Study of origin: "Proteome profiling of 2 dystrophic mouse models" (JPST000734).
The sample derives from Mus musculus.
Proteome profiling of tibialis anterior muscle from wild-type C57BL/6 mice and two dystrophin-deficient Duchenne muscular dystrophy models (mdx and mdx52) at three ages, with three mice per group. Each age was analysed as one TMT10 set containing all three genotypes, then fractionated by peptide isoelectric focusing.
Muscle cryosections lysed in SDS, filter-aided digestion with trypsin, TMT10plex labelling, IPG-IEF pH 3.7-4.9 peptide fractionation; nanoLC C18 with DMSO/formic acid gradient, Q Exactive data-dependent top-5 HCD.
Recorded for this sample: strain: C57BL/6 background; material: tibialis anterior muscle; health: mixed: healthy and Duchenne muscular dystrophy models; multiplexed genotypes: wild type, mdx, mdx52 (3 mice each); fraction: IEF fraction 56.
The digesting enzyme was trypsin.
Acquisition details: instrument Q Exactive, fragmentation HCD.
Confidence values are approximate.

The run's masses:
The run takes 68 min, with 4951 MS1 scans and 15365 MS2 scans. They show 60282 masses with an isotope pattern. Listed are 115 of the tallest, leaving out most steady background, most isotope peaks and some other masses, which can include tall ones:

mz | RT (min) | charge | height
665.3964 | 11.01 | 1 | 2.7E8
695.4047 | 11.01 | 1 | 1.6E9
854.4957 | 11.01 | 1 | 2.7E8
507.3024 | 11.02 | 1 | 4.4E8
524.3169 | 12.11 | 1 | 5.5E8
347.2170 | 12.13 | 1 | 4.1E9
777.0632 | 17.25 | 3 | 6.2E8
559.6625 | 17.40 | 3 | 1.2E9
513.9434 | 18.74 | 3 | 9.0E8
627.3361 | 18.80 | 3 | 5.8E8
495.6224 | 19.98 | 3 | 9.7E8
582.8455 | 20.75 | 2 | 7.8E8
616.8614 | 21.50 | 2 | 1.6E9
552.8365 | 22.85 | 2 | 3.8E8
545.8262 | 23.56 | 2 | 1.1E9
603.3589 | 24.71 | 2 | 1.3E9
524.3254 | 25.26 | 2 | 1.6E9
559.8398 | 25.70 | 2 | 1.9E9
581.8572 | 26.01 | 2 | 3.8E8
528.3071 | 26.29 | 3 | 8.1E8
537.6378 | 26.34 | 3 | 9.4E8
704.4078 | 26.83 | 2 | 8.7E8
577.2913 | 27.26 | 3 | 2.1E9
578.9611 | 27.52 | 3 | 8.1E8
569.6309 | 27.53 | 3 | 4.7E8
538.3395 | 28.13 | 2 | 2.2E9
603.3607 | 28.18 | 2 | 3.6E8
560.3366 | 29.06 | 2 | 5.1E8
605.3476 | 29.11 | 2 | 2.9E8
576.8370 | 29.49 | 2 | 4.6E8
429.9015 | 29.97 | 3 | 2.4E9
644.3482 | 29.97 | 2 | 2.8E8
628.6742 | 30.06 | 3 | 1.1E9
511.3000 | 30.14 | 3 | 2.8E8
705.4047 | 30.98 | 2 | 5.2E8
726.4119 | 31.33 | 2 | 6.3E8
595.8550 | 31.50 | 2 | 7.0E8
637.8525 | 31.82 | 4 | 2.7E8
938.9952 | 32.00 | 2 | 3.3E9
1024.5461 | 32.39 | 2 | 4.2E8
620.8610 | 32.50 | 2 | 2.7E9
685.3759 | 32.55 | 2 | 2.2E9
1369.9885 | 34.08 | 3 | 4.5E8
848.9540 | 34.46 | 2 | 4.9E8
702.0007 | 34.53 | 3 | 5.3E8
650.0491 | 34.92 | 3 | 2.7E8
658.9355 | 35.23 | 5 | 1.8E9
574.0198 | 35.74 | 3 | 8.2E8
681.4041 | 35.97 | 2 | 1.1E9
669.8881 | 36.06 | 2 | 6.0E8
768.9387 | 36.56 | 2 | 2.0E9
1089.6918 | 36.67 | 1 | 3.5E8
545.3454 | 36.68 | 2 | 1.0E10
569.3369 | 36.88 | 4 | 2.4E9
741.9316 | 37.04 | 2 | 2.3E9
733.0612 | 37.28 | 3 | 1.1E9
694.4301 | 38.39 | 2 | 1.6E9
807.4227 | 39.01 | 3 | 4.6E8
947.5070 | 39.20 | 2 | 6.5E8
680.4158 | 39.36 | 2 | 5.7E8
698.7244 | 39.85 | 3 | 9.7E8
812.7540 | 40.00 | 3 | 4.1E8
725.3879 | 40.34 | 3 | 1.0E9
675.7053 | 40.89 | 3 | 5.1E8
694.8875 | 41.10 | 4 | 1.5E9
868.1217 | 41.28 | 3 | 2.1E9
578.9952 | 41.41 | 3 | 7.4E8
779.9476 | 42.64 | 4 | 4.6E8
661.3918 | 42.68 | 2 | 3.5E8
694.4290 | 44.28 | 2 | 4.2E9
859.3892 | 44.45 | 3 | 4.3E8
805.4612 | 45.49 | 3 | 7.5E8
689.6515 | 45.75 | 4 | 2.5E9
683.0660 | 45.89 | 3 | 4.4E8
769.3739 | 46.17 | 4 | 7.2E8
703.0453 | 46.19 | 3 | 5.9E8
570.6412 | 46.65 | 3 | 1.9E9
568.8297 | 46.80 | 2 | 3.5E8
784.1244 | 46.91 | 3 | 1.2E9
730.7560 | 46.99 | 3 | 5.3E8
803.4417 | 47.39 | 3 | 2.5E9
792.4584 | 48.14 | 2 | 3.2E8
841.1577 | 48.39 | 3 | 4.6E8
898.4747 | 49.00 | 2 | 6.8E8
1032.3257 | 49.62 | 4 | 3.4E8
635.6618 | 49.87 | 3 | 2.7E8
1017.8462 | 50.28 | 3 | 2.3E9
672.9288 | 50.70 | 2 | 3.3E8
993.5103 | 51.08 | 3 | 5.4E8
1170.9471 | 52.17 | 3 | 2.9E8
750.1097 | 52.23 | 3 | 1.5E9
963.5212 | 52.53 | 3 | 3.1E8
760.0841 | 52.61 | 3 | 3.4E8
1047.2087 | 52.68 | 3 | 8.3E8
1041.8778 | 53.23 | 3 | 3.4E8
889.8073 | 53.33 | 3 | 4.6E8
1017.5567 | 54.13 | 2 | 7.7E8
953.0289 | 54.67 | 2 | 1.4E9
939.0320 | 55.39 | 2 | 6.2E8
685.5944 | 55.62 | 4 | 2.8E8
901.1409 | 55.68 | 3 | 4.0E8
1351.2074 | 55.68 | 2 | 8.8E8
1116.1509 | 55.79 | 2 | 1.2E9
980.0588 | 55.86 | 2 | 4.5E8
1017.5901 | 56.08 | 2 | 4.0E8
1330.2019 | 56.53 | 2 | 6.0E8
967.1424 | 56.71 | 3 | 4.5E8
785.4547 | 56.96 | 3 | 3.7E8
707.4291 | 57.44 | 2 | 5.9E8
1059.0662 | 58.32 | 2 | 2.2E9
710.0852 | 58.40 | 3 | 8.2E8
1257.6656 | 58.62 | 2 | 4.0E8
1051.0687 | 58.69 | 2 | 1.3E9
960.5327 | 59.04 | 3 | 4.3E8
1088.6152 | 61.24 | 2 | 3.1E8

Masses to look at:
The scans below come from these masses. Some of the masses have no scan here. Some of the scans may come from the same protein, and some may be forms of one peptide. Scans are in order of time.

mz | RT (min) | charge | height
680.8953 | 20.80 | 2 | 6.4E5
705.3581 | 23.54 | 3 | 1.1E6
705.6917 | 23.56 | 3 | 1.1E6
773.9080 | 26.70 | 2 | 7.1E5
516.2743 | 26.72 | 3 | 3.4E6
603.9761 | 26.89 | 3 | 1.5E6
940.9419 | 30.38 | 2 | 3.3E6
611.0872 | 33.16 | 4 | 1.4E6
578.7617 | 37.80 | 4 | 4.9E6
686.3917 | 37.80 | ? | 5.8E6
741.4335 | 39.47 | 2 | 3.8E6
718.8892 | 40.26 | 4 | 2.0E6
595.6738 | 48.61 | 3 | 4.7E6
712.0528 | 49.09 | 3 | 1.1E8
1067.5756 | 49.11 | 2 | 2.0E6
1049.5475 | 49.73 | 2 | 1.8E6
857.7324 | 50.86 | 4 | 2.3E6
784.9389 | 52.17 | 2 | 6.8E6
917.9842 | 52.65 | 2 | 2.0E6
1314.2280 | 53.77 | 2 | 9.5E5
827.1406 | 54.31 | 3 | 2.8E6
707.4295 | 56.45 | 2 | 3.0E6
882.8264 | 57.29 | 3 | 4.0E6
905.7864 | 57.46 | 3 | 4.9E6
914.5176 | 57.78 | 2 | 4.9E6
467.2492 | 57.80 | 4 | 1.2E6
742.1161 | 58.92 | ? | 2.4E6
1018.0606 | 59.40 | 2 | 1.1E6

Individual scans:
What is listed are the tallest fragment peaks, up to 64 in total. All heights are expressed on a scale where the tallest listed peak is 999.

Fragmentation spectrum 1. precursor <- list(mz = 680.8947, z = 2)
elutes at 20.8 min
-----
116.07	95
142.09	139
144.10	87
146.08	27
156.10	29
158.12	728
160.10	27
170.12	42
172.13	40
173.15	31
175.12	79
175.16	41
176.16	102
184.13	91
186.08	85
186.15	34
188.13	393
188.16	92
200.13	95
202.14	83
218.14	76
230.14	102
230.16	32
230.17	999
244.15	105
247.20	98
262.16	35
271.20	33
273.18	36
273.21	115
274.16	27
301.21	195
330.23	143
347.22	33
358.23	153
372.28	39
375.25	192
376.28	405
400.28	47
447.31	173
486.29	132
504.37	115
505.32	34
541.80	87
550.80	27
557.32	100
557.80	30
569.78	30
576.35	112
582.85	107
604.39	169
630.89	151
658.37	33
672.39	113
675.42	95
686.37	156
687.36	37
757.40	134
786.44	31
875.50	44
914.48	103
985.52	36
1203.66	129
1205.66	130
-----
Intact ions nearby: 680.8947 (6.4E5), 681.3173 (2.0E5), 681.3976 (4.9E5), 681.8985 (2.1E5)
Candidates, best first: {"[TMT6plex]-QQAEVEAK[TMT6plex]": "99%"}
Fragment matches: 376.28 (y1); 447.31 (y2); 576.35 (y3); 675.42 (y4); 875.50 (y6); 358.23 (b1); 486.29 (b2); 557.32 (b3); 686.37 (b4); 914.48 (b6); 330.23 (a1); 658.37 (a4); 672.39 (precursor-NH3 2+); 230.17 (whole tag)

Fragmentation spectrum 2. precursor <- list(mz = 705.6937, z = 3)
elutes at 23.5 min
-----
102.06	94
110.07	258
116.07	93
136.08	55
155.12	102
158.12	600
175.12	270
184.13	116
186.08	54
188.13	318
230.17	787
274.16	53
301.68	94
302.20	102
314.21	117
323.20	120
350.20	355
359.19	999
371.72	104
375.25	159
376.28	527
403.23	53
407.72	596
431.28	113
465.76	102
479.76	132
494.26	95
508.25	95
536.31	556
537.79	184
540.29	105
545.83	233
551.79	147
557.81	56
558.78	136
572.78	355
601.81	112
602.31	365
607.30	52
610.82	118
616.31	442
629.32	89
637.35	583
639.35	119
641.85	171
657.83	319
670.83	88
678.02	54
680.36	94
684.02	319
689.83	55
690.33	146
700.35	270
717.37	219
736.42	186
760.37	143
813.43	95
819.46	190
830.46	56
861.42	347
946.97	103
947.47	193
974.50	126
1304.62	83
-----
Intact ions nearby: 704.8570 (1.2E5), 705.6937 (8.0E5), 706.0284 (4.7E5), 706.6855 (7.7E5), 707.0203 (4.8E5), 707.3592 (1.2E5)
Candidates, best first: {"[TMT6plex]-SREDIQGSEM[Oxidation]VTC[Carbamidomethyl]K[TMT6plex] selected as M+1": "99%"}
Fragment matches: 376.28 (y1); 536.31 (y2); 637.35 (y3); 736.42 (y4); 301.68 (b3 2+); 717.37 (b4); 359.19 (b4 2+); 830.46 (b5); 479.76 (b6 2+); 551.79 (b8 2+); 616.31 (b9 2+); 689.83 (b10 2+); 819.46 (y5-CH4SO); 700.35 (b4-NH3); 813.43 (b5-NH3); 607.30 (b9-H2O 2+); 684.02 (precursor-CH4SO 3+); 102.06 (E immonium); 230.17 (whole tag); 690.33 (b10 2+ isotope)

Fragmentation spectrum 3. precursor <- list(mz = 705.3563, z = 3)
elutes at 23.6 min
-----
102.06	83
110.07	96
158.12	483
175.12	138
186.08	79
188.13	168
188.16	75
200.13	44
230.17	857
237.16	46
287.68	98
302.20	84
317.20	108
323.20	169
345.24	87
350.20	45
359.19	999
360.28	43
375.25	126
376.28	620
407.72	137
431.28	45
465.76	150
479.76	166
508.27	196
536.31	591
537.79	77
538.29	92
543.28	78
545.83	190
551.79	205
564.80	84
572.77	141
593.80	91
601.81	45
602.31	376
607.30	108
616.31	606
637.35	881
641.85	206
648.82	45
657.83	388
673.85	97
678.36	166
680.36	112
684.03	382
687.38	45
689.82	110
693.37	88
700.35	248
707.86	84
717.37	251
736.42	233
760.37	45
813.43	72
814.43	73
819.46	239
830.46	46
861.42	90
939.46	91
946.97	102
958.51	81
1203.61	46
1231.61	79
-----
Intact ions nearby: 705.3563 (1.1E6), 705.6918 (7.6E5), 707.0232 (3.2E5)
Candidates, best first: {"[TMT6plex]-SREDIQGSEM[Oxidation]VTC[Carbamidomethyl]K[TMT6plex]": "99%"}
Fragment matches: 376.28 (y1); 536.31 (y2); 637.35 (y3); 736.42 (y4); 317.20 (b1); 237.16 (b2 2+); 717.37 (b4); 359.19 (b4 2+); 830.46 (b5); 958.51 (b6); 479.76 (b6 2+); 508.27 (b7 2+); 551.79 (b8 2+); 1231.61 (b9); 616.31 (b9 2+); 689.82 (b10 2+); 819.46 (y5-CH4SO); 700.35 (b4-NH3); 813.43 (b5-NH3); 607.30 (b9-H2O 2+); 1203.61 (a9); 684.03 (precursor-CH4SO 3+); 102.06 (E immonium); 230.17 (whole tag); 814.43 (b5-NH3 isotope)

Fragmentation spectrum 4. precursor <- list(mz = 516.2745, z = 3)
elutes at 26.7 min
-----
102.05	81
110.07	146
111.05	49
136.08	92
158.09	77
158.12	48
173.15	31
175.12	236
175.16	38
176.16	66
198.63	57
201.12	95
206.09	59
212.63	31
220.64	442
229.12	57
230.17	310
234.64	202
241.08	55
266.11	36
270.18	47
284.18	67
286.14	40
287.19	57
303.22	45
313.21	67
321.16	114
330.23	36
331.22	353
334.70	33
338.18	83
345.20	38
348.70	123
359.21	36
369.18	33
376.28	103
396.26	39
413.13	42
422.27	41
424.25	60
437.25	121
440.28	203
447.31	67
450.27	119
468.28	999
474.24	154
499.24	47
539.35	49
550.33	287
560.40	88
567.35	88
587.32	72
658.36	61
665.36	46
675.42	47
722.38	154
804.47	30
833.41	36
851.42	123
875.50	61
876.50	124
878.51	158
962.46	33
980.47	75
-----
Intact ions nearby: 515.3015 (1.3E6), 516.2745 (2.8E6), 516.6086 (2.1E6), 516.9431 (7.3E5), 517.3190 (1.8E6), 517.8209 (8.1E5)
Candidates, best first: {"[TMT6plex]-THVEEGDIVYR": "99%"}
Fragment matches: 175.12 (y1); 338.18 (y2); 437.25 (y3); 550.33 (y4); 665.36 (y5); 722.38 (y6); 851.42 (y7); 980.47 (y8); 331.22 (b1); 468.28 (b2); 234.64 (b2 2+); 567.35 (b3); 284.18 (b3 2+); 348.70 (b4 2+); 499.24 (b7 2+); 158.09 (y1-NH3); 321.16 (y2-NH3); 833.41 (y7-H2O); 962.46 (y8-H2O); 450.27 (b2-H2O); 303.22 (a1); 440.28 (a2); 539.35 (a3); 201.12 (int. VE-CO); 229.12 (int. VE); 286.14 (int. GDI); 102.05 (E immonium); 110.07 (H immonium); 136.08 (Y immonium); 230.17 (whole tag)

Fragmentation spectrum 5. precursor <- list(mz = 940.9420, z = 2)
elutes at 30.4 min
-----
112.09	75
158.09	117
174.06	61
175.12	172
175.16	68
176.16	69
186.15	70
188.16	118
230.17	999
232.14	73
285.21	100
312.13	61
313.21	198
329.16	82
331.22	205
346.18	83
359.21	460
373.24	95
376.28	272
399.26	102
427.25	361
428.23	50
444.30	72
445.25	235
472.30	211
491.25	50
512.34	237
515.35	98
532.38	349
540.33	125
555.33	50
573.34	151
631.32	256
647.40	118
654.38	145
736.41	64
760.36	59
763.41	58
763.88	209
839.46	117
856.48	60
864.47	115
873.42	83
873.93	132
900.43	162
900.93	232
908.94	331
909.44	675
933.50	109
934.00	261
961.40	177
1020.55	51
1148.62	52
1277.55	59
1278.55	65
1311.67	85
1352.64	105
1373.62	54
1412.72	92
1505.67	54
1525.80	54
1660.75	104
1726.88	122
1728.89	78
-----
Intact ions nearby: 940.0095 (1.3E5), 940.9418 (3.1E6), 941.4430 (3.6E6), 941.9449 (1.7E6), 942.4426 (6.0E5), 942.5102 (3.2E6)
Candidates, best first: {"[TMT6plex]-M[Oxidation]NINGQW[Dioxidation]EGEVNGR": "40%", "none of these": "60%"}
Fragment matches: 175.12 (y1); 232.14 (y2); 346.18 (y3); 445.25 (y4); 631.32 (y6); 760.36 (y7); 1277.55 (y11); 491.25 (b2); 158.09 (y1-NH3); 329.16 (y3-NH3); 428.23 (y4-NH3); 961.40 (y8-NH3); 427.25 (b2-CH4SO); 540.33 (b3-CH4SO); 654.38 (b4-CH4SO); 839.46 (b6-CH4SO); 908.94 (precursor-CH4SO 2+); 112.09 (R-NH3 immonium); 230.17 (whole tag); 909.44 (precursor-CH4SO 2+ isotope); 1278.55 (y11 isotope)

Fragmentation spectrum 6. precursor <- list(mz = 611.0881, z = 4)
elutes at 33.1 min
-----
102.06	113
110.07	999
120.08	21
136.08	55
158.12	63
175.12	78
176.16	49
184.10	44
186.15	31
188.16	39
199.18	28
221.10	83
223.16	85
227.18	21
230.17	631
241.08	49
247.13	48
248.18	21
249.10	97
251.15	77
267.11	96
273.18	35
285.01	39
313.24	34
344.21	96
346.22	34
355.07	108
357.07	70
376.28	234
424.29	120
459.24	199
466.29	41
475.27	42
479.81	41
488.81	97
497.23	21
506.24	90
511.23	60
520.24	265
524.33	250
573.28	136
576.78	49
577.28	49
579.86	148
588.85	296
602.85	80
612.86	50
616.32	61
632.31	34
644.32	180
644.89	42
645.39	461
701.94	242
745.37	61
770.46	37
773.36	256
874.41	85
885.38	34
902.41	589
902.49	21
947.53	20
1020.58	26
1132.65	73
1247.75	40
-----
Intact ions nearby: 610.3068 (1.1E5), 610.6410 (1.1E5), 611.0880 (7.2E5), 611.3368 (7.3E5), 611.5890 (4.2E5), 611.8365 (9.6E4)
Candidates, best first: {"[TMT6plex]-NDNAEEHLLEAENK[TMT6plex]K[TMT6plex]": "99%"}
Fragment matches: 376.28 (y1); 424.29 (y3 2+); 488.81 (y4 2+); 524.33 (y5 2+); 588.85 (y6 2+); 645.39 (y7 2+); 701.94 (y8 2+); 770.46 (y9 2+); 344.21 (b1); 459.24 (b2); 573.28 (b3); 644.32 (b4); 773.36 (b5); 902.41 (b6); 520.24 (b7 2+); 576.78 (b8 2+); 479.81 (y4-H2O 2+); 885.38 (b6-NH3); 511.23 (b7-H2O 2+); 616.32 (a4); 745.37 (a5); 874.41 (a6); 199.18 (int. LL-CO); 223.16 (int. HL-CO); 227.18 (int. LL); 249.10 (int. EH-H2O); 251.15 (int. HL); 267.11 (int. EH); 102.06 (E immonium); 110.07 (H immonium); 230.17 (whole tag); 577.28 (b8 2+ isotope)

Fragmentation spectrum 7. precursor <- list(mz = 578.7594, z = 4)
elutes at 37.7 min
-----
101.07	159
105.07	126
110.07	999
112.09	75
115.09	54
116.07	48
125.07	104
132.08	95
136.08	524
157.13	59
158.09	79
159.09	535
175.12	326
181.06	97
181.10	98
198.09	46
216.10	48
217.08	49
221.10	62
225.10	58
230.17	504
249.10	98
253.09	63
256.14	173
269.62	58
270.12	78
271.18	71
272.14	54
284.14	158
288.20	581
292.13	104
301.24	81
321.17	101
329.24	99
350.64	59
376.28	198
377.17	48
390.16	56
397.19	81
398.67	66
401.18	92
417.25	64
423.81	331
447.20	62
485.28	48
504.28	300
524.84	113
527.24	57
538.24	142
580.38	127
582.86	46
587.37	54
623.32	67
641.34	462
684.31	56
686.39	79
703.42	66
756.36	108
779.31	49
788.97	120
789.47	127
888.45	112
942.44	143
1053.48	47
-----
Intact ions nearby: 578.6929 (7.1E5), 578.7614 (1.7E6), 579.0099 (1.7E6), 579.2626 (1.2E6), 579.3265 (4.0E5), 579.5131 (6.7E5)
Candidates, best first: none found

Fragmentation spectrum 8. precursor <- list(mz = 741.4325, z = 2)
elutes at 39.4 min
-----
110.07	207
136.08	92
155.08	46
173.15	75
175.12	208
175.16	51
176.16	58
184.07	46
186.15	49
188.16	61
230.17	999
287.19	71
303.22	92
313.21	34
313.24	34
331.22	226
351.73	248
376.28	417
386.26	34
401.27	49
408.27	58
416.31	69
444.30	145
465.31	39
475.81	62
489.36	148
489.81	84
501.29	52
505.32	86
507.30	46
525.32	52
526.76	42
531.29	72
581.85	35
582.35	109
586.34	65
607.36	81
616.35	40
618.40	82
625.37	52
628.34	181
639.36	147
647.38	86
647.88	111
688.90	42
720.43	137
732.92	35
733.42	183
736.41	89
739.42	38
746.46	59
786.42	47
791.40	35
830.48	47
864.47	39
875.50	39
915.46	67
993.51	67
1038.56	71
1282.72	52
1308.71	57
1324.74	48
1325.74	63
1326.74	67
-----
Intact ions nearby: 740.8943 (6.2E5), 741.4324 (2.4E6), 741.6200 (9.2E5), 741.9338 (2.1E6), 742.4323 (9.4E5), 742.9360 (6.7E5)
Candidates, best first: {"[TMT6plex]-TIYEQELK[TMT6plex]": "99%"}
Fragment matches: 376.28 (y1); 489.36 (y2); 618.40 (y3); 746.46 (y4); 875.50 (y5); 1038.56 (y6); 331.22 (b1); 444.30 (b2); 607.36 (b3); 736.41 (b4); 864.47 (b5); 993.51 (b6); 303.22 (a1); 416.31 (a2); 732.92 (precursor-NH3 2+); 136.08 (Y immonium); 230.17 (whole tag)

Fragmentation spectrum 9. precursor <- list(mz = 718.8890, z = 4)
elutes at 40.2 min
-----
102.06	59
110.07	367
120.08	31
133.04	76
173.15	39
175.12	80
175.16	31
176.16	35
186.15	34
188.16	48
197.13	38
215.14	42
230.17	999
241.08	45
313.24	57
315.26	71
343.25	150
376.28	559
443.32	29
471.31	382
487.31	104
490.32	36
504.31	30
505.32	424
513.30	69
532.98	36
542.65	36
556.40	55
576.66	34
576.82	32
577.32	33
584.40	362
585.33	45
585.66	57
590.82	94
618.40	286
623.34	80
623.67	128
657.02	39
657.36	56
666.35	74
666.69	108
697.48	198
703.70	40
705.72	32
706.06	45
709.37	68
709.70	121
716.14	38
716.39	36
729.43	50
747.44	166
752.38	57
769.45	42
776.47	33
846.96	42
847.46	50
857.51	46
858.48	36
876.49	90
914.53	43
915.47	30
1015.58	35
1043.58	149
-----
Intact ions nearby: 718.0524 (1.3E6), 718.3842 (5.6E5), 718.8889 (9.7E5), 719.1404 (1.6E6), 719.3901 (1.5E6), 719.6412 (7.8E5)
Candidates, best first: {"[TMT6plex]-LQLLC[Carbamidomethyl]GEHK[TMT6plex]SENEEELEK[TMT6plex]": "99%"}
Fragment matches: 376.28 (y1); 505.32 (y2); 618.40 (y3); 747.44 (y4); 876.49 (y5); 846.96 (y10 2+); 343.25 (b1); 471.31 (b2); 584.40 (b3); 697.48 (b4); 857.51 (b5); 914.53 (b6); 1043.58 (b7); 590.82 (b8 2+); 769.45 (b9 2+); 513.30 (b9 3+); 585.33 (b11 3+); 623.34 (b12 3+); 666.35 (b13 3+); 709.37 (b14 3+); 752.38 (b15 3+); 487.31 (y2-H2O); 729.43 (y4-H2O); 858.48 (y5-H2O); 315.26 (a1); 443.32 (a2); 556.40 (a3); 1015.58 (a7); 102.06 (E immonium); 110.07 (H immonium); 133.04 (C(cam) immonium); 230.17 (whole tag); 585.66 (b11 3+ isotope); 623.67 (b12 3+ isotope); 666.69 (b13 3+ isotope); 709.70 (b14 3+ isotope); 847.46 (y10 2+ isotope)

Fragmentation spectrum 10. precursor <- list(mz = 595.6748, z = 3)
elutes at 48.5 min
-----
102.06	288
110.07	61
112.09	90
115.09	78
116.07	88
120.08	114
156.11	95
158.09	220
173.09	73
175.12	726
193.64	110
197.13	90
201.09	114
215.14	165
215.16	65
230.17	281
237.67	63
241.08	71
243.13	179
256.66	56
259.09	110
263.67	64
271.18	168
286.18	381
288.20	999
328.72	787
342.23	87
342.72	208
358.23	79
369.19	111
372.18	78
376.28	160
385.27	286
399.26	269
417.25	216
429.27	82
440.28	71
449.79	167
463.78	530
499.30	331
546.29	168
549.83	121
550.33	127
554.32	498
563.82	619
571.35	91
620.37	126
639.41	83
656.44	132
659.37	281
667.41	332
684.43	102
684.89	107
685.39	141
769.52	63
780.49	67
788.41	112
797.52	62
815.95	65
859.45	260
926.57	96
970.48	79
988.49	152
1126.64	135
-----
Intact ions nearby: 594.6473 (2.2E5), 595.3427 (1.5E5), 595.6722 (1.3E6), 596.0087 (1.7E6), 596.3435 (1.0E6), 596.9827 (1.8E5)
Candidates, best first: {"[TMT6plex]-RANLLQ[Deamidated]AEIEELR": "99%"}
Fragment matches: 175.12 (y1); 288.20 (y2); 417.25 (y3); 546.29 (y4); 659.37 (y5); 788.41 (y6); 859.45 (y7); 988.49 (y8); 193.64 (b1 2+); 571.35 (b3); 286.18 (b3 2+); 684.43 (b4); 342.72 (b4 2+); 797.52 (b5); 399.26 (b5 2+); 926.57 (b6); 463.78 (b6 2+); 499.30 (b7 2+); 1126.64 (b8); 563.82 (b8 2+); 620.37 (b9 2+); 684.89 (b10 2+); 158.09 (y1-NH3); 271.18 (y2-NH3); 970.48 (y8-H2O); 440.28 (b2-NH3); 554.32 (b3-NH3); 667.41 (b4-NH3); 780.49 (b5-NH3); 656.44 (a4); 769.52 (a5); 173.09 (int. Q[Deamidated]A-CO); 201.09 (int. Q[Deamidated]A); 215.14 (int. LQ[Deamidated]-CO); 241.08 (int. EE-H2O); 243.13 (int. LQ[Deamidated]); 259.09 (int. EE); 372.18 (int. EIE); 102.06 (E immonium); 112.09 (R-NH3 immonium); 230.17 (whole tag); 685.39 (b10 2+ isotope)

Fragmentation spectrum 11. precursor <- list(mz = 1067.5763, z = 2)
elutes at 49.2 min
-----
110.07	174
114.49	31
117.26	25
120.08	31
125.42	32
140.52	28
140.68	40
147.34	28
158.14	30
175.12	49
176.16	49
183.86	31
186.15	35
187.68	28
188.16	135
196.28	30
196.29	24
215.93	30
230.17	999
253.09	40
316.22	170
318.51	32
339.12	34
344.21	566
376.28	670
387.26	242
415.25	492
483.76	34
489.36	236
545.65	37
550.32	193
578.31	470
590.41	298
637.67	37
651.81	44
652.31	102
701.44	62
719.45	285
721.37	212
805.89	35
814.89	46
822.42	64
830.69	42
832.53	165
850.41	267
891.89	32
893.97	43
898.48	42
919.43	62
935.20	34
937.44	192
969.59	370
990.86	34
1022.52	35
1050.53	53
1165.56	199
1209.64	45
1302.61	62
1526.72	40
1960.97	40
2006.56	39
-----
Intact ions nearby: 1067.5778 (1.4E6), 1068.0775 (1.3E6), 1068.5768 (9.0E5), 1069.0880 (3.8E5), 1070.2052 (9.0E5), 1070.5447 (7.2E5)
Candidates, best first: {"[TMT6plex]-NAYE[Methyl]ESLDHLETLK[TMT6plex]": "90%"}
Fragment matches: 376.28 (y1); 489.36 (y2); 590.41 (y3); 719.45 (y4); 832.53 (y5); 969.59 (y6); 344.21 (b1); 415.25 (b2); 578.31 (b3); 721.37 (b4); 850.41 (b5); 937.44 (b6); 1050.53 (b7); 1165.56 (b8); 1302.61 (b9); 651.81 (b9 2+); 701.44 (y4-H2O); 919.43 (b6-H2O); 1526.72 (b11-H2O); 316.22 (a1); 387.26 (a2); 550.32 (a3); 822.42 (a5); 253.09 (int. DH); 110.07 (H immonium); 230.17 (whole tag)

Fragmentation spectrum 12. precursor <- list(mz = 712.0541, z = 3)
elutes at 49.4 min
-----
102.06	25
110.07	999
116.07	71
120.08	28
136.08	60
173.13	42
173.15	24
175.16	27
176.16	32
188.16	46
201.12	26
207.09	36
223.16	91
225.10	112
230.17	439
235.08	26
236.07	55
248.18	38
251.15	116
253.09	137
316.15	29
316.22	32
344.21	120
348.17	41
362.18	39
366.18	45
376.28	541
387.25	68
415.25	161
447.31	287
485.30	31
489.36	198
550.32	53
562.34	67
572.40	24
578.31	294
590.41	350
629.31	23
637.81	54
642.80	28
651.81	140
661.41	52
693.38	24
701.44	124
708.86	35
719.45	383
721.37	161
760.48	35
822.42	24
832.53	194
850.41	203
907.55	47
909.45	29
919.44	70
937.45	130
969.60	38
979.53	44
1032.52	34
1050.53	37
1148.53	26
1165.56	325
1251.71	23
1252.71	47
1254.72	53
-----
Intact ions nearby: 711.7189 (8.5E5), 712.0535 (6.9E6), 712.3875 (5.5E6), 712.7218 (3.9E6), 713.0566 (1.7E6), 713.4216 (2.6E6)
The same neutral mass as scan 11, at another charge and at about the same time. The peaks in common include that scan's b8, b9 2+, y1, y2, y3, y4, y5 and y6.
Candidates, best first: {"[TMT6plex]-NAYE[Methyl]ESLDHLETLK[TMT6plex]": "90%"}
Fragment matches: 376.28 (y1); 489.36 (y2); 590.41 (y3); 719.45 (y4); 832.53 (y5); 969.60 (y6); 485.30 (y6 2+); 344.21 (b1); 415.25 (b2); 578.31 (b3); 721.37 (b4); 850.41 (b5); 937.45 (b6); 1050.53 (b7); 1165.56 (b8); 651.81 (b9 2+); 572.40 (y3-H2O); 701.44 (y4-H2O); 919.44 (b6-H2O); 1032.52 (b7-H2O); 1148.53 (b8-NH3); 642.80 (b9-H2O 2+); 316.22 (a1); 387.25 (a2); 550.32 (a3); 693.38 (a4); 822.42 (a5); 909.45 (a6); 173.13 (int. SL-CO); 201.12 (int. SL); 223.16 (int. HL-CO); 225.10 (int. DH-CO); 251.15 (int. HL); 253.09 (int. DH); 316.15 (int. SLD); 366.18 (int. LDH); 102.06 (E immonium); 110.07 (H immonium); 136.08 (Y immonium); 230.17 (whole tag)

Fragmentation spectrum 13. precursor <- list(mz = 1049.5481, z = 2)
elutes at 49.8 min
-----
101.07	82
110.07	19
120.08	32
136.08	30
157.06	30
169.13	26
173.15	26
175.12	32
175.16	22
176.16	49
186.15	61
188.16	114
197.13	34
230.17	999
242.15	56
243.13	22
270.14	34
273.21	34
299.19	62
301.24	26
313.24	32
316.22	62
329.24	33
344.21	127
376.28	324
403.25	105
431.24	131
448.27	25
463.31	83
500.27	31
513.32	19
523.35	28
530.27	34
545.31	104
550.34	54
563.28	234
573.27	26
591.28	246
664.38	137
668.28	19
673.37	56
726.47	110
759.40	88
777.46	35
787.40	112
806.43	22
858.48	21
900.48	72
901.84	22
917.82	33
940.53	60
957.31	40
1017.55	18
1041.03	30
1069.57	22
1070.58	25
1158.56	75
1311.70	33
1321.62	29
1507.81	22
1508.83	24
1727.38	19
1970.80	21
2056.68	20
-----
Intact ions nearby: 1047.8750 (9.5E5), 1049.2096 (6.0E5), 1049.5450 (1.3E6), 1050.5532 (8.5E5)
Candidates, best first: {"[TMT6plex]-NSC[Carbamidomethyl]PVLEEYINSSK[TMT6plex]": "99%"}
Fragment matches: 376.28 (y1); 463.31 (y2); 550.34 (y3); 664.38 (y4); 777.46 (y5); 940.53 (y6); 1069.57 (y7); 1311.70 (y9); 1507.81 (y11); 344.21 (b1); 431.24 (b2); 591.28 (b3); 787.40 (b5); 900.48 (b6); 1158.56 (b8); 1321.62 (b9); 573.27 (b3-H2O); 316.22 (a1); 403.25 (a2); 563.28 (a3); 759.40 (a5); 1041.03 (precursor-NH3 2+); 169.13 (int. PV-CO); 197.13 (int. PV); 243.13 (int. LE); 136.08 (Y immonium); 230.17 (whole tag); 1070.58 (y7 isotope); 1508.83 (y11 isotope)

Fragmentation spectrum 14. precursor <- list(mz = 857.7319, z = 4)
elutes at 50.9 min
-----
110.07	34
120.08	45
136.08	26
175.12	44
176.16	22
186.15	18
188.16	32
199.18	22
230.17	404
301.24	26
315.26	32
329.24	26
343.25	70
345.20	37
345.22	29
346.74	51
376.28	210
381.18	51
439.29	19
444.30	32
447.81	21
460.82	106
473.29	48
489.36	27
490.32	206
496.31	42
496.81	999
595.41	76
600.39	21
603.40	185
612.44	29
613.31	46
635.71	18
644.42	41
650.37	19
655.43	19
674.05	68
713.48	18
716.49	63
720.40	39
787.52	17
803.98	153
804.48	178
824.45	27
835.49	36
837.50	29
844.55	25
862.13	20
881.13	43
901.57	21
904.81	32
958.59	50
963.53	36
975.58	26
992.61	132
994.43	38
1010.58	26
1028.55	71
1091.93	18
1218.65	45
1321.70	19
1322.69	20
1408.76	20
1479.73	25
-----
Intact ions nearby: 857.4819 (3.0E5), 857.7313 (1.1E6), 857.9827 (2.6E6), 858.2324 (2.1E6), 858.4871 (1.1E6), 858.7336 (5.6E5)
Candidates, best first: {"[TMT6plex]-ILRPPADPLSK[TMT6plex]EEDSSFEGGGALLNK[TMT6plex]": "99%"}
Fragment matches: 376.28 (y1); 490.32 (y2); 603.40 (y3); 716.49 (y4); 787.52 (y5); 844.55 (y6); 901.57 (y7); 958.59 (y8); 1408.76 (y12); 1218.65 (y19 2+); 343.25 (b1); 612.44 (b3); 439.29 (b6 2+); 992.61 (b7); 496.81 (b7 2+); 635.71 (b13 3+); 1010.58 (b14 2+); 674.05 (b14 3+); 862.13 (b20 3+); 881.13 (b21 3+); 904.81 (b22 3+); 473.29 (y2-NH3); 595.41 (b3-NH3); 346.74 (b4-NH3 2+); 975.58 (b7-NH3); 315.26 (a1); 381.18 (int. PPAD); 655.43 (int. PLSK[TMT6plex]); 120.08 (F immonium); 230.17 (whole tag)

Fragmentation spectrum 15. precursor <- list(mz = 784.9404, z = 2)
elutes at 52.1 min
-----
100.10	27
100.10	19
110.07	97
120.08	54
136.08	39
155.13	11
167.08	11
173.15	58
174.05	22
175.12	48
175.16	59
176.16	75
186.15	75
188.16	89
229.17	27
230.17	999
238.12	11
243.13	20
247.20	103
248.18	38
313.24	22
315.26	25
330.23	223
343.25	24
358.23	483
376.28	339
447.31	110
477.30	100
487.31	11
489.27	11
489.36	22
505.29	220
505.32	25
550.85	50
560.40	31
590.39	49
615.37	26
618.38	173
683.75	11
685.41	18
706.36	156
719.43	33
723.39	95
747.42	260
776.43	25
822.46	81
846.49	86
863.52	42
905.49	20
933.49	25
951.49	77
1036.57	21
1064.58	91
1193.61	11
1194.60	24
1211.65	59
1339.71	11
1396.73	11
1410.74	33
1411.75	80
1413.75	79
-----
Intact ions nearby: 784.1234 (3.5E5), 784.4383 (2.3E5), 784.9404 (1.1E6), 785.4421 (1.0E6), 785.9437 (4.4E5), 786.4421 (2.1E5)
Candidates, best first: {"[TMT6plex]-QFLEVW[Dioxidation]EK[TMT6plex]": "90%"}
Fragment matches: 376.28 (y1); 505.32 (y2); 723.39 (y3); 822.46 (y4); 951.49 (y5); 1211.65 (y7); 358.23 (b1); 505.29 (b2); 618.38 (b3); 747.42 (b4); 846.49 (b5); 1193.61 (b7); 487.31 (y2-H2O); 706.36 (y3-NH3); 933.49 (y5-H2O); 330.23 (a1); 477.30 (a2); 590.39 (a3); 719.43 (a4); 776.43 (precursor-NH3 2+); 243.13 (int. LE); 489.27 (int. FLEV); 120.08 (F immonium); 230.17 (whole tag)

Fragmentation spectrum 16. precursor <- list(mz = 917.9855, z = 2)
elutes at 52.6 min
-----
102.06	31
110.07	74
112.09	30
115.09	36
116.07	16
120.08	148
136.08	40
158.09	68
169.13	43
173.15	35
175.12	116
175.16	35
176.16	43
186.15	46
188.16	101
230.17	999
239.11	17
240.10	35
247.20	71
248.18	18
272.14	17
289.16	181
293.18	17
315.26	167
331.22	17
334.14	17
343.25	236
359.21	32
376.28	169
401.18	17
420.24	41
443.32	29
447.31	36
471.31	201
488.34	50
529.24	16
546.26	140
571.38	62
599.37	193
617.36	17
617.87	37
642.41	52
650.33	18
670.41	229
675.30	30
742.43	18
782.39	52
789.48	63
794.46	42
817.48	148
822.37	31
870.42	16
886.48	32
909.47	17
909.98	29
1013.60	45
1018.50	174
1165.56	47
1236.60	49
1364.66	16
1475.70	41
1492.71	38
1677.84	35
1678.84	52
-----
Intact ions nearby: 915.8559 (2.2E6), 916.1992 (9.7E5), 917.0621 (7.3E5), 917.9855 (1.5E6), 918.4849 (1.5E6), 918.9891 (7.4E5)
Candidates, best first: {"[TMT6plex]-IQQAFPVFEGAEGGR": "99%"}
Fragment matches: 175.12 (y1); 289.16 (y3); 546.26 (y6); 675.30 (y7); 822.37 (y8); 1018.50 (y10); 1165.56 (y11); 1236.60 (y12); 1364.66 (y13); 1492.71 (y14); 343.25 (b1); 471.31 (b2); 599.37 (b3); 670.41 (b4); 817.48 (b5); 1013.60 (b7); 158.09 (y1-NH3); 272.14 (y3-NH3); 401.18 (y4-NH3); 529.24 (y6-NH3); 315.26 (a1); 443.32 (a2); 571.38 (a3); 642.41 (a4); 789.48 (a5); 909.47 (precursor-NH3 2+); 334.14 (int. FEG); 102.06 (E immonium); 112.09 (R-NH3 immonium); 120.08 (F immonium); 230.17 (whole tag); 909.98 (precursor-NH3 2+ isotope)

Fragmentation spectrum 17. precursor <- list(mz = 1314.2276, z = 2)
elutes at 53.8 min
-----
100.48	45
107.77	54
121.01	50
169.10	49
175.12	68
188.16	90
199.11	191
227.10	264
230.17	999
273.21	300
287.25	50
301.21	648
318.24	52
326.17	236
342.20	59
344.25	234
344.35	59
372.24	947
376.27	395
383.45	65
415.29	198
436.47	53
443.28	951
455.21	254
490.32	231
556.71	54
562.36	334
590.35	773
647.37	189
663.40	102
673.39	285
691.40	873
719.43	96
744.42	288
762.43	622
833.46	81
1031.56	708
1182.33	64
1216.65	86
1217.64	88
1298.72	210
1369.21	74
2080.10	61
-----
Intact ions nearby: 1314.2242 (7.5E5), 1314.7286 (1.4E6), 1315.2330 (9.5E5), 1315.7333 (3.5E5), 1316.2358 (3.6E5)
Candidates, best first: {"[TMT6plex]-AAAFTAPEVEIPAVPTNQTNK[TMT6plex]": "99%"}
Fragment matches: 376.27 (y1); 490.32 (y2); 719.43 (y4); 833.46 (y5); 1031.56 (y7); 1298.72 (y10); 301.21 (b1); 372.24 (b2); 443.28 (b3); 590.35 (b4); 691.40 (b5); 762.43 (b6); 1216.65 (b10); 673.39 (b5-H2O); 744.42 (b6-H2O); 273.21 (a1); 344.25 (a2); 415.29 (a3); 562.36 (a4); 663.40 (a5); 169.10 (int. AP); 199.11 (int. PT); 227.10 (int. PE); 326.17 (int. PEV); 342.20 (int. VEI); 455.21 (int. PEVE); 230.17 (whole tag)

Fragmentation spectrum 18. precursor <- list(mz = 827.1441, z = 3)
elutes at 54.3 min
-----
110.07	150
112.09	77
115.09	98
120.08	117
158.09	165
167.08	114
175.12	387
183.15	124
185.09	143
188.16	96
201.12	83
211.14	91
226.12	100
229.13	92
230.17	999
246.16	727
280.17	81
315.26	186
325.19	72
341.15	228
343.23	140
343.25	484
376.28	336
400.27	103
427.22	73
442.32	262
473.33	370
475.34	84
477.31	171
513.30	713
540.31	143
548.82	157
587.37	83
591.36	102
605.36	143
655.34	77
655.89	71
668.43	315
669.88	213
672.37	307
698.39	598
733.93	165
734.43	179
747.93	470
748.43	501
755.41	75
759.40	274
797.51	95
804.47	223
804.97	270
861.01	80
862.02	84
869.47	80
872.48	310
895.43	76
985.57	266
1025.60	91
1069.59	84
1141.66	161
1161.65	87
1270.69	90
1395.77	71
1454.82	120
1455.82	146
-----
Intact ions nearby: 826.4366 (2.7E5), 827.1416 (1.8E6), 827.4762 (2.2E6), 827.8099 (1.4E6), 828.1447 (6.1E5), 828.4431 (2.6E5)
Candidates, best first: {"[TMT6plex]-LVSRPQDALEGVILSPSLEAR": "99%"}
Fragment matches: 175.12 (y1); 246.16 (y2); 672.37 (y6); 759.40 (y7); 872.48 (y8); 985.57 (y9); 1141.66 (y11); 1270.69 (y12); 1454.82 (y14); 343.25 (b1); 442.32 (b2); 343.23 (b4 2+); 1025.60 (b7); 513.30 (b7 2+); 548.82 (b8 2+); 605.36 (b9 2+); 669.88 (b10 2+); 1395.77 (b11); 698.39 (b11 2+); 747.93 (b12 2+); 804.47 (b13 2+); 861.01 (b14 2+); 158.09 (y1-NH3); 229.13 (y2-NH3); 655.34 (y6-NH3); 668.43 (b4-NH3); 540.31 (b8-NH3 2+); 315.26 (a1); 167.08 (int. SP-H2O); 185.09 (int. SP); 201.12 (int. LS); 226.12 (int. PQ); 341.15 (int. PQD); 427.22 (int. PSLE); 112.09 (R-NH3 immonium); 230.17 (whole tag); 748.43 (b12 2+ isotope); 804.97 (b13 2+ isotope); 1455.82 (y14 isotope)

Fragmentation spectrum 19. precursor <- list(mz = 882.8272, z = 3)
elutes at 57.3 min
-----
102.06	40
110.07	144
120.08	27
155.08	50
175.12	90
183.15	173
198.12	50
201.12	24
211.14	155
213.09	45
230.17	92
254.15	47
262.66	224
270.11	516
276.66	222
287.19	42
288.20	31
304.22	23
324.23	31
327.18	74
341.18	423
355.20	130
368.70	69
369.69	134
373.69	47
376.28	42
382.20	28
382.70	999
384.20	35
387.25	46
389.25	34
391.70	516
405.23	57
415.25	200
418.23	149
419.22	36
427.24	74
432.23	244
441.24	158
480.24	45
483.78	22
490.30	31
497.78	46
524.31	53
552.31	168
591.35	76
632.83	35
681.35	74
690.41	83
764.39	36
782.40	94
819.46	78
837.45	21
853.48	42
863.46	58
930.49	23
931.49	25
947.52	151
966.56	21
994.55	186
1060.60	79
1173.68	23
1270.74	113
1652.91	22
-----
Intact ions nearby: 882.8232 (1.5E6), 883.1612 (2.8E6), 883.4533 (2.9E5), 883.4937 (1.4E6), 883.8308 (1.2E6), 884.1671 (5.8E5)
Candidates, best first: {"[TMT6plex]-GQHETVIPGDLPLIQEVTTTLR": "99%"}
Fragment matches: 175.12 (y1); 288.20 (y2); 389.25 (y3); 490.30 (y4); 591.35 (y5); 690.41 (y6); 819.46 (y7); 947.52 (y8); 1060.60 (y9); 1173.68 (y10); 1270.74 (y11); 1652.91 (y15); 287.19 (b1); 415.25 (b2); 552.31 (b3); 276.66 (b3 2+); 681.35 (b4); 341.18 (b4 2+); 782.40 (b5); 391.70 (b5 2+); 441.24 (b6 2+); 994.55 (b7); 497.78 (b7 2+); 930.49 (y8-NH3); 764.39 (b5-H2O); 382.70 (b5-H2O 2+); 863.46 (b6-H2O); 432.23 (b6-H2O 2+); 387.25 (a2); 524.31 (a3); 966.56 (a7); 155.08 (int. PG); 183.15 (int. IP-CO); 201.12 (int. TV); 211.14 (int. IP); 270.11 (int. PGD); 324.23 (int. LPL); 480.24 (int. PGDLP); 102.06 (E immonium); 110.07 (H immonium); 230.17 (whole tag); 931.49 (y8-NH3 isotope)

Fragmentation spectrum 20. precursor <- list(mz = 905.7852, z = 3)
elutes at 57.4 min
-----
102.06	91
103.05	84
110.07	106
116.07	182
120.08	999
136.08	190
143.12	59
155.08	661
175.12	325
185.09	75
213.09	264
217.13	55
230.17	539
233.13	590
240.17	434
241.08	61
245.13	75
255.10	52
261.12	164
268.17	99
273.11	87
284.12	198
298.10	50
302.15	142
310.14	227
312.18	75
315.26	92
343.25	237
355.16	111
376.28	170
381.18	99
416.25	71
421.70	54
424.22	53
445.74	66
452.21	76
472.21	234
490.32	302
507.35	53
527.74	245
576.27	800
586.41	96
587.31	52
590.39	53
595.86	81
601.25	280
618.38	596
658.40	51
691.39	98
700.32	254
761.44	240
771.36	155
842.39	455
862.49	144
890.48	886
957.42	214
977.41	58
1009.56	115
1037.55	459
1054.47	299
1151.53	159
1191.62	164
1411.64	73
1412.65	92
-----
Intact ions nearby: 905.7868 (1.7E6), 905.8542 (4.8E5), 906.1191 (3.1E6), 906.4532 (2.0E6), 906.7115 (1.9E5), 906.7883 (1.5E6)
Candidates, best first: {"[TMT6plex]-LFQE[Methyl]EFPGIPYPPDAAVEC[Carbamidomethyl]HR": "90%"}
Fragment matches: 175.12 (y1); 312.18 (y2); 472.21 (y3); 601.25 (y4); 700.32 (y5); 771.36 (y6); 842.39 (y7); 421.70 (y7 2+); 957.42 (y8); 1054.47 (y9); 527.74 (y9 2+); 1151.53 (y10); 576.27 (y10 2+); 1411.64 (y12); 343.25 (b1); 490.32 (b2); 618.38 (b3); 761.44 (b4); 890.48 (b5); 1037.55 (b6); 1191.62 (b8); 315.26 (a1); 590.39 (a3); 862.49 (a5); 1009.56 (a6); 155.08 (int. PG); 185.09 (int. PD-CO); 213.09 (int. PD); 217.13 (int. FP-CO); 233.13 (int. PY-CO); 245.13 (int. FP); 255.10 (int. E[Methyl]E-H2O); 261.12 (int. PY); 268.17 (int. PGI); 273.11 (int. E[Methyl]E); 284.12 (int. PDA); 298.10 (int. C[Carbamidomethyl]H); 302.15 (int. FPG); 310.14 (int. PPD); 355.16 (int. PDAA); 381.18 (int. PPDA); 452.21 (int. PPDAA); 102.06 (E immonium); 110.07 (H immonium); 120.08 (F immonium); 136.08 (Y immonium); 230.17 (whole tag); 1412.65 (y12 isotope)

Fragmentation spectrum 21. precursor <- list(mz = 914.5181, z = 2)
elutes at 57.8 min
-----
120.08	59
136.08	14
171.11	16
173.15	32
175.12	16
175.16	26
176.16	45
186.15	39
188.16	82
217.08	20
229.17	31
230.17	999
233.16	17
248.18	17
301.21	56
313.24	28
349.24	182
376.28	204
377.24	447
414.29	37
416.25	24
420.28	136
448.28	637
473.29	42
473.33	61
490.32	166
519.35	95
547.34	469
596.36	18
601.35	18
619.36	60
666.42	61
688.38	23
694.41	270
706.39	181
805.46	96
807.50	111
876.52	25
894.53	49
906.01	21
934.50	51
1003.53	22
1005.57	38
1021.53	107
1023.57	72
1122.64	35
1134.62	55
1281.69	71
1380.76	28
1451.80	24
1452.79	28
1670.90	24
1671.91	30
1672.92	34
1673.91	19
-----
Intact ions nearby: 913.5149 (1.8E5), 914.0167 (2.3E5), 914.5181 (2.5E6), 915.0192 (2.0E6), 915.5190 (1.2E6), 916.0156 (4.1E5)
Candidates, best first: {"[TMT6plex]-FAVFLSEVSENK[TMT6plex]": "99%"}
Fragment matches: 376.28 (y1); 490.32 (y2); 619.36 (y3); 706.39 (y4); 805.46 (y5); 934.50 (y6); 1021.53 (y7); 1134.62 (y8); 1281.69 (y9); 1380.76 (y10); 1451.80 (y11); 377.24 (b1); 448.28 (b2); 547.34 (b3); 694.41 (b4); 807.50 (b5); 894.53 (b6); 1023.57 (b7); 1122.64 (b8); 473.29 (y2-NH3); 601.35 (y3-H2O); 688.38 (y4-H2O); 1003.53 (y7-H2O); 876.52 (b6-H2O); 1005.57 (b7-H2O); 349.24 (a1); 420.28 (a2); 519.35 (a3); 666.42 (a4); 906.01 (precursor-NH3 2+); 171.11 (int. AV); 217.08 (int. SE); 120.08 (F immonium); 230.17 (whole tag); 1452.79 (y11 isotope)

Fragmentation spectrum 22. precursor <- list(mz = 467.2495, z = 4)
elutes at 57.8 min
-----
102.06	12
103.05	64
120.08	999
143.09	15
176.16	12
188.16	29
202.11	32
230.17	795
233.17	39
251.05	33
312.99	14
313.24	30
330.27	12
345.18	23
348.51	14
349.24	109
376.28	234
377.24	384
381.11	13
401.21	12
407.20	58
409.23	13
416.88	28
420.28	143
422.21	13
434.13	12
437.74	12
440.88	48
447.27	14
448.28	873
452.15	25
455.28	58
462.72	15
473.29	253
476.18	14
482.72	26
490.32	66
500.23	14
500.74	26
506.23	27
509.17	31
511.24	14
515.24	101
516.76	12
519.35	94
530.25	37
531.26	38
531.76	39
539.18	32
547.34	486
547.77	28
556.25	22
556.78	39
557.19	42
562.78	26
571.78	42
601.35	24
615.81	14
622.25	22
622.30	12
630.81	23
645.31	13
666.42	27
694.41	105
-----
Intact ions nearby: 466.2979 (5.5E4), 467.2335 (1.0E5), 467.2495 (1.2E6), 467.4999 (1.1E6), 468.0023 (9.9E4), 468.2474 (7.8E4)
Against scan 21, the neutral mass is about 37.95 Da heavier. Recurring here: scan 21's b1, b2, b3, b4, y1 and y2.
Candidates, best first: {"[TMT6plex]-FAVFLSEVSENK[TMT6plex] + a calcium ion in place of two protons (+37.947 Da) (site open)": "90%"}
Fragment matches: 376.28 (y1); 490.32 (y2); 422.21 (y5 2+); 530.25 (y7 2+); 377.24 (b1); 448.28 (b2); 547.34 (b3); 694.41 (b4); 473.29 (y2-NH3); 349.24 (a1); 420.28 (a2); 519.35 (a3); 666.42 (a4); 102.06 (E immonium); 120.08 (F immonium); 230.17 (whole tag)

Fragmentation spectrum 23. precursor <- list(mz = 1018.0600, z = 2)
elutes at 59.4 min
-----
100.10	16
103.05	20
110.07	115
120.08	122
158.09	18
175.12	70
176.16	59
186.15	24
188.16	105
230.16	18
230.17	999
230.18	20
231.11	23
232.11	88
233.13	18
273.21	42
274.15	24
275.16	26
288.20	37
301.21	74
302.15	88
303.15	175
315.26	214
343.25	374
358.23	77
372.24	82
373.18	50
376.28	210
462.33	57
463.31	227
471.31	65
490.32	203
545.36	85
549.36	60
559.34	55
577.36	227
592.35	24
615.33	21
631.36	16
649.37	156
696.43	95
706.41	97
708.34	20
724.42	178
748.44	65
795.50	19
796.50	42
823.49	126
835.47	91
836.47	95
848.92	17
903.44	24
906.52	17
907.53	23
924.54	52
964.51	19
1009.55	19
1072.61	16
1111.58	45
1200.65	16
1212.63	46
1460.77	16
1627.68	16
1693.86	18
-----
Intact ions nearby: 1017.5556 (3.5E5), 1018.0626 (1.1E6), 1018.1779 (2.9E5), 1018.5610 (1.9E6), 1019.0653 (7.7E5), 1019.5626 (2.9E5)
Candidates, best first: {"[TMT6plex]-LFSFVTFESVGESK[TMT6plex]": "99%"}
Fragment matches: 376.28 (y1); 463.31 (y2); 592.35 (y3); 649.37 (y4); 748.44 (y5); 835.47 (y6); 964.51 (y7); 1111.58 (y8); 1212.63 (y9); 343.25 (b1); 490.32 (b2); 577.36 (b3); 724.42 (b4); 823.49 (b5); 924.54 (b6); 1200.65 (b8); 631.36 (y4-H2O); 559.34 (b3-H2O); 706.41 (b4-H2O); 906.52 (b6-H2O); 315.26 (a1); 462.33 (a2); 549.36 (a3); 696.43 (a4); 795.50 (a5); 1009.55 (precursor-NH3 2+); 120.08 (F immonium); 230.17 (whole tag); 836.47 (y6 isotope)

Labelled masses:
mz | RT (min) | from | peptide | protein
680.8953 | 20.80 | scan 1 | [TMT6plex]-QQAEVEAK[TMT6plex] | Vps13a
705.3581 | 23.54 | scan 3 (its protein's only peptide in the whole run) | [TMT6plex]-SREDIQGSEM[Oxidation]VTC[Carbamidomethyl]K[TMT6plex] | Gan (rests on one peptide)
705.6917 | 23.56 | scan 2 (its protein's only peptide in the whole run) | [TMT6plex]-SREDIQGSEM[Oxidation]VTC[Carbamidomethyl]K[TMT6plex] selected as M+1 | Gan (rests on one peptide)
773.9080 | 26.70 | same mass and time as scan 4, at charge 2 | [TMT6plex]-THVEEGDIVYR | Lrrc8a
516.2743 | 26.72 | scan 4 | [TMT6plex]-THVEEGDIVYR | Lrrc8a
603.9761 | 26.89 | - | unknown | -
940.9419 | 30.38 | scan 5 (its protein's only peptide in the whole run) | [TMT6plex]-M[Oxidation]NINGQW[Dioxidation]EGEVNGR (only a guess) | Crkl, if the peptide is right (rests on one peptide)
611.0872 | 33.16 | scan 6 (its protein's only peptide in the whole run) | [TMT6plex]-NDNAEEHLLEAENK[TMT6plex]K[TMT6plex] | Bcap29 (rests on one peptide)
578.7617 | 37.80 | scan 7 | unknown | -
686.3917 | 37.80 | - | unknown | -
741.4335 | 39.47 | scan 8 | [TMT6plex]-TIYEQELK[TMT6plex] | -
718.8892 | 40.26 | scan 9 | [TMT6plex]-LQLLC[Carbamidomethyl]GEHK[TMT6plex]SENEEELEK[TMT6plex] | Mtx1
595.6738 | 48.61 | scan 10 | [TMT6plex]-RANLLQ[Deamidated]AEIEELR | Myh1 (or a close relative)
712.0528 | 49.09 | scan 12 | [TMT6plex]-NAYE[Methyl]ESLDHLETLK[TMT6plex] | Myh1
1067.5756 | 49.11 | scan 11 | [TMT6plex]-NAYE[Methyl]ESLDHLETLK[TMT6plex] | Myh1
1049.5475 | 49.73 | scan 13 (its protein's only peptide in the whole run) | [TMT6plex]-NSC[Carbamidomethyl]PVLEEYINSSK[TMT6plex] | Ksr1 (rests on one peptide)
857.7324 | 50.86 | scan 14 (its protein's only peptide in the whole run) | [TMT6plex]-ILRPPADPLSK[TMT6plex]EEDSSFEGGGALLNK[TMT6plex] | Alpk2 (rests on one peptide)
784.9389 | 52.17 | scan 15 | [TMT6plex]-QFLEVW[Dioxidation]EK[TMT6plex] | Apeh
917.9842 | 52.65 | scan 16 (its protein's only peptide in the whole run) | [TMT6plex]-IQQAFPVFEGAEGGR | Iap (rests on one peptide)
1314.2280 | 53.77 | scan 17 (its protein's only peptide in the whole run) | [TMT6plex]-AAAFTAPEVEIPAVPTNQTNK[TMT6plex] | Myo18b (rests on one peptide)
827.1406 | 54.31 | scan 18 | [TMT6plex]-LVSRPQDALEGVILSPSLEAR | Atad3a
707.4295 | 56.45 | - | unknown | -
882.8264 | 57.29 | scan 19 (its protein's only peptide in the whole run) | [TMT6plex]-GQHETVIPGDLPLIQEVTTTLR | Dock1 (rests on one peptide)
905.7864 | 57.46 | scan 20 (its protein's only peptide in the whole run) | [TMT6plex]-LFQE[Methyl]EFPGIPYPPDAAVEC[Carbamidomethyl]HR | Hpx (rests on one peptide)
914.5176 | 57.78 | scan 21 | [TMT6plex]-FAVFLSEVSENK[TMT6plex] | Lrrc8a (or a close relative)
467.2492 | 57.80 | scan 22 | [TMT6plex]-FAVFLSEVSENK[TMT6plex] and a calcium ion in place of two protons (+37.947 Da), position not fixed by the fragments | Lrrc8a (or a close relative)
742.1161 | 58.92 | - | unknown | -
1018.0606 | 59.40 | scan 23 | [TMT6plex]-LFSFVTFESVGESK[TMT6plex] | Xpo5

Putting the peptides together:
- Scans 4, 21 and 22: 2 peptides of Volume-regulated anion channel subunit LRRC8A (Lrrc8a, Q80WG5). These scans cover residues 252-262 and 390-401 of its 810 residues. 1 of the peptides could also come from a close relative.
- Scans 10, 11 and 12: 2 peptides of Myosin-1 (Myh1, Q5SX40). These scans cover residues 1493-1506 and 1684-1696 of its 1942 residues. 1 of the peptides could also come from a close relative.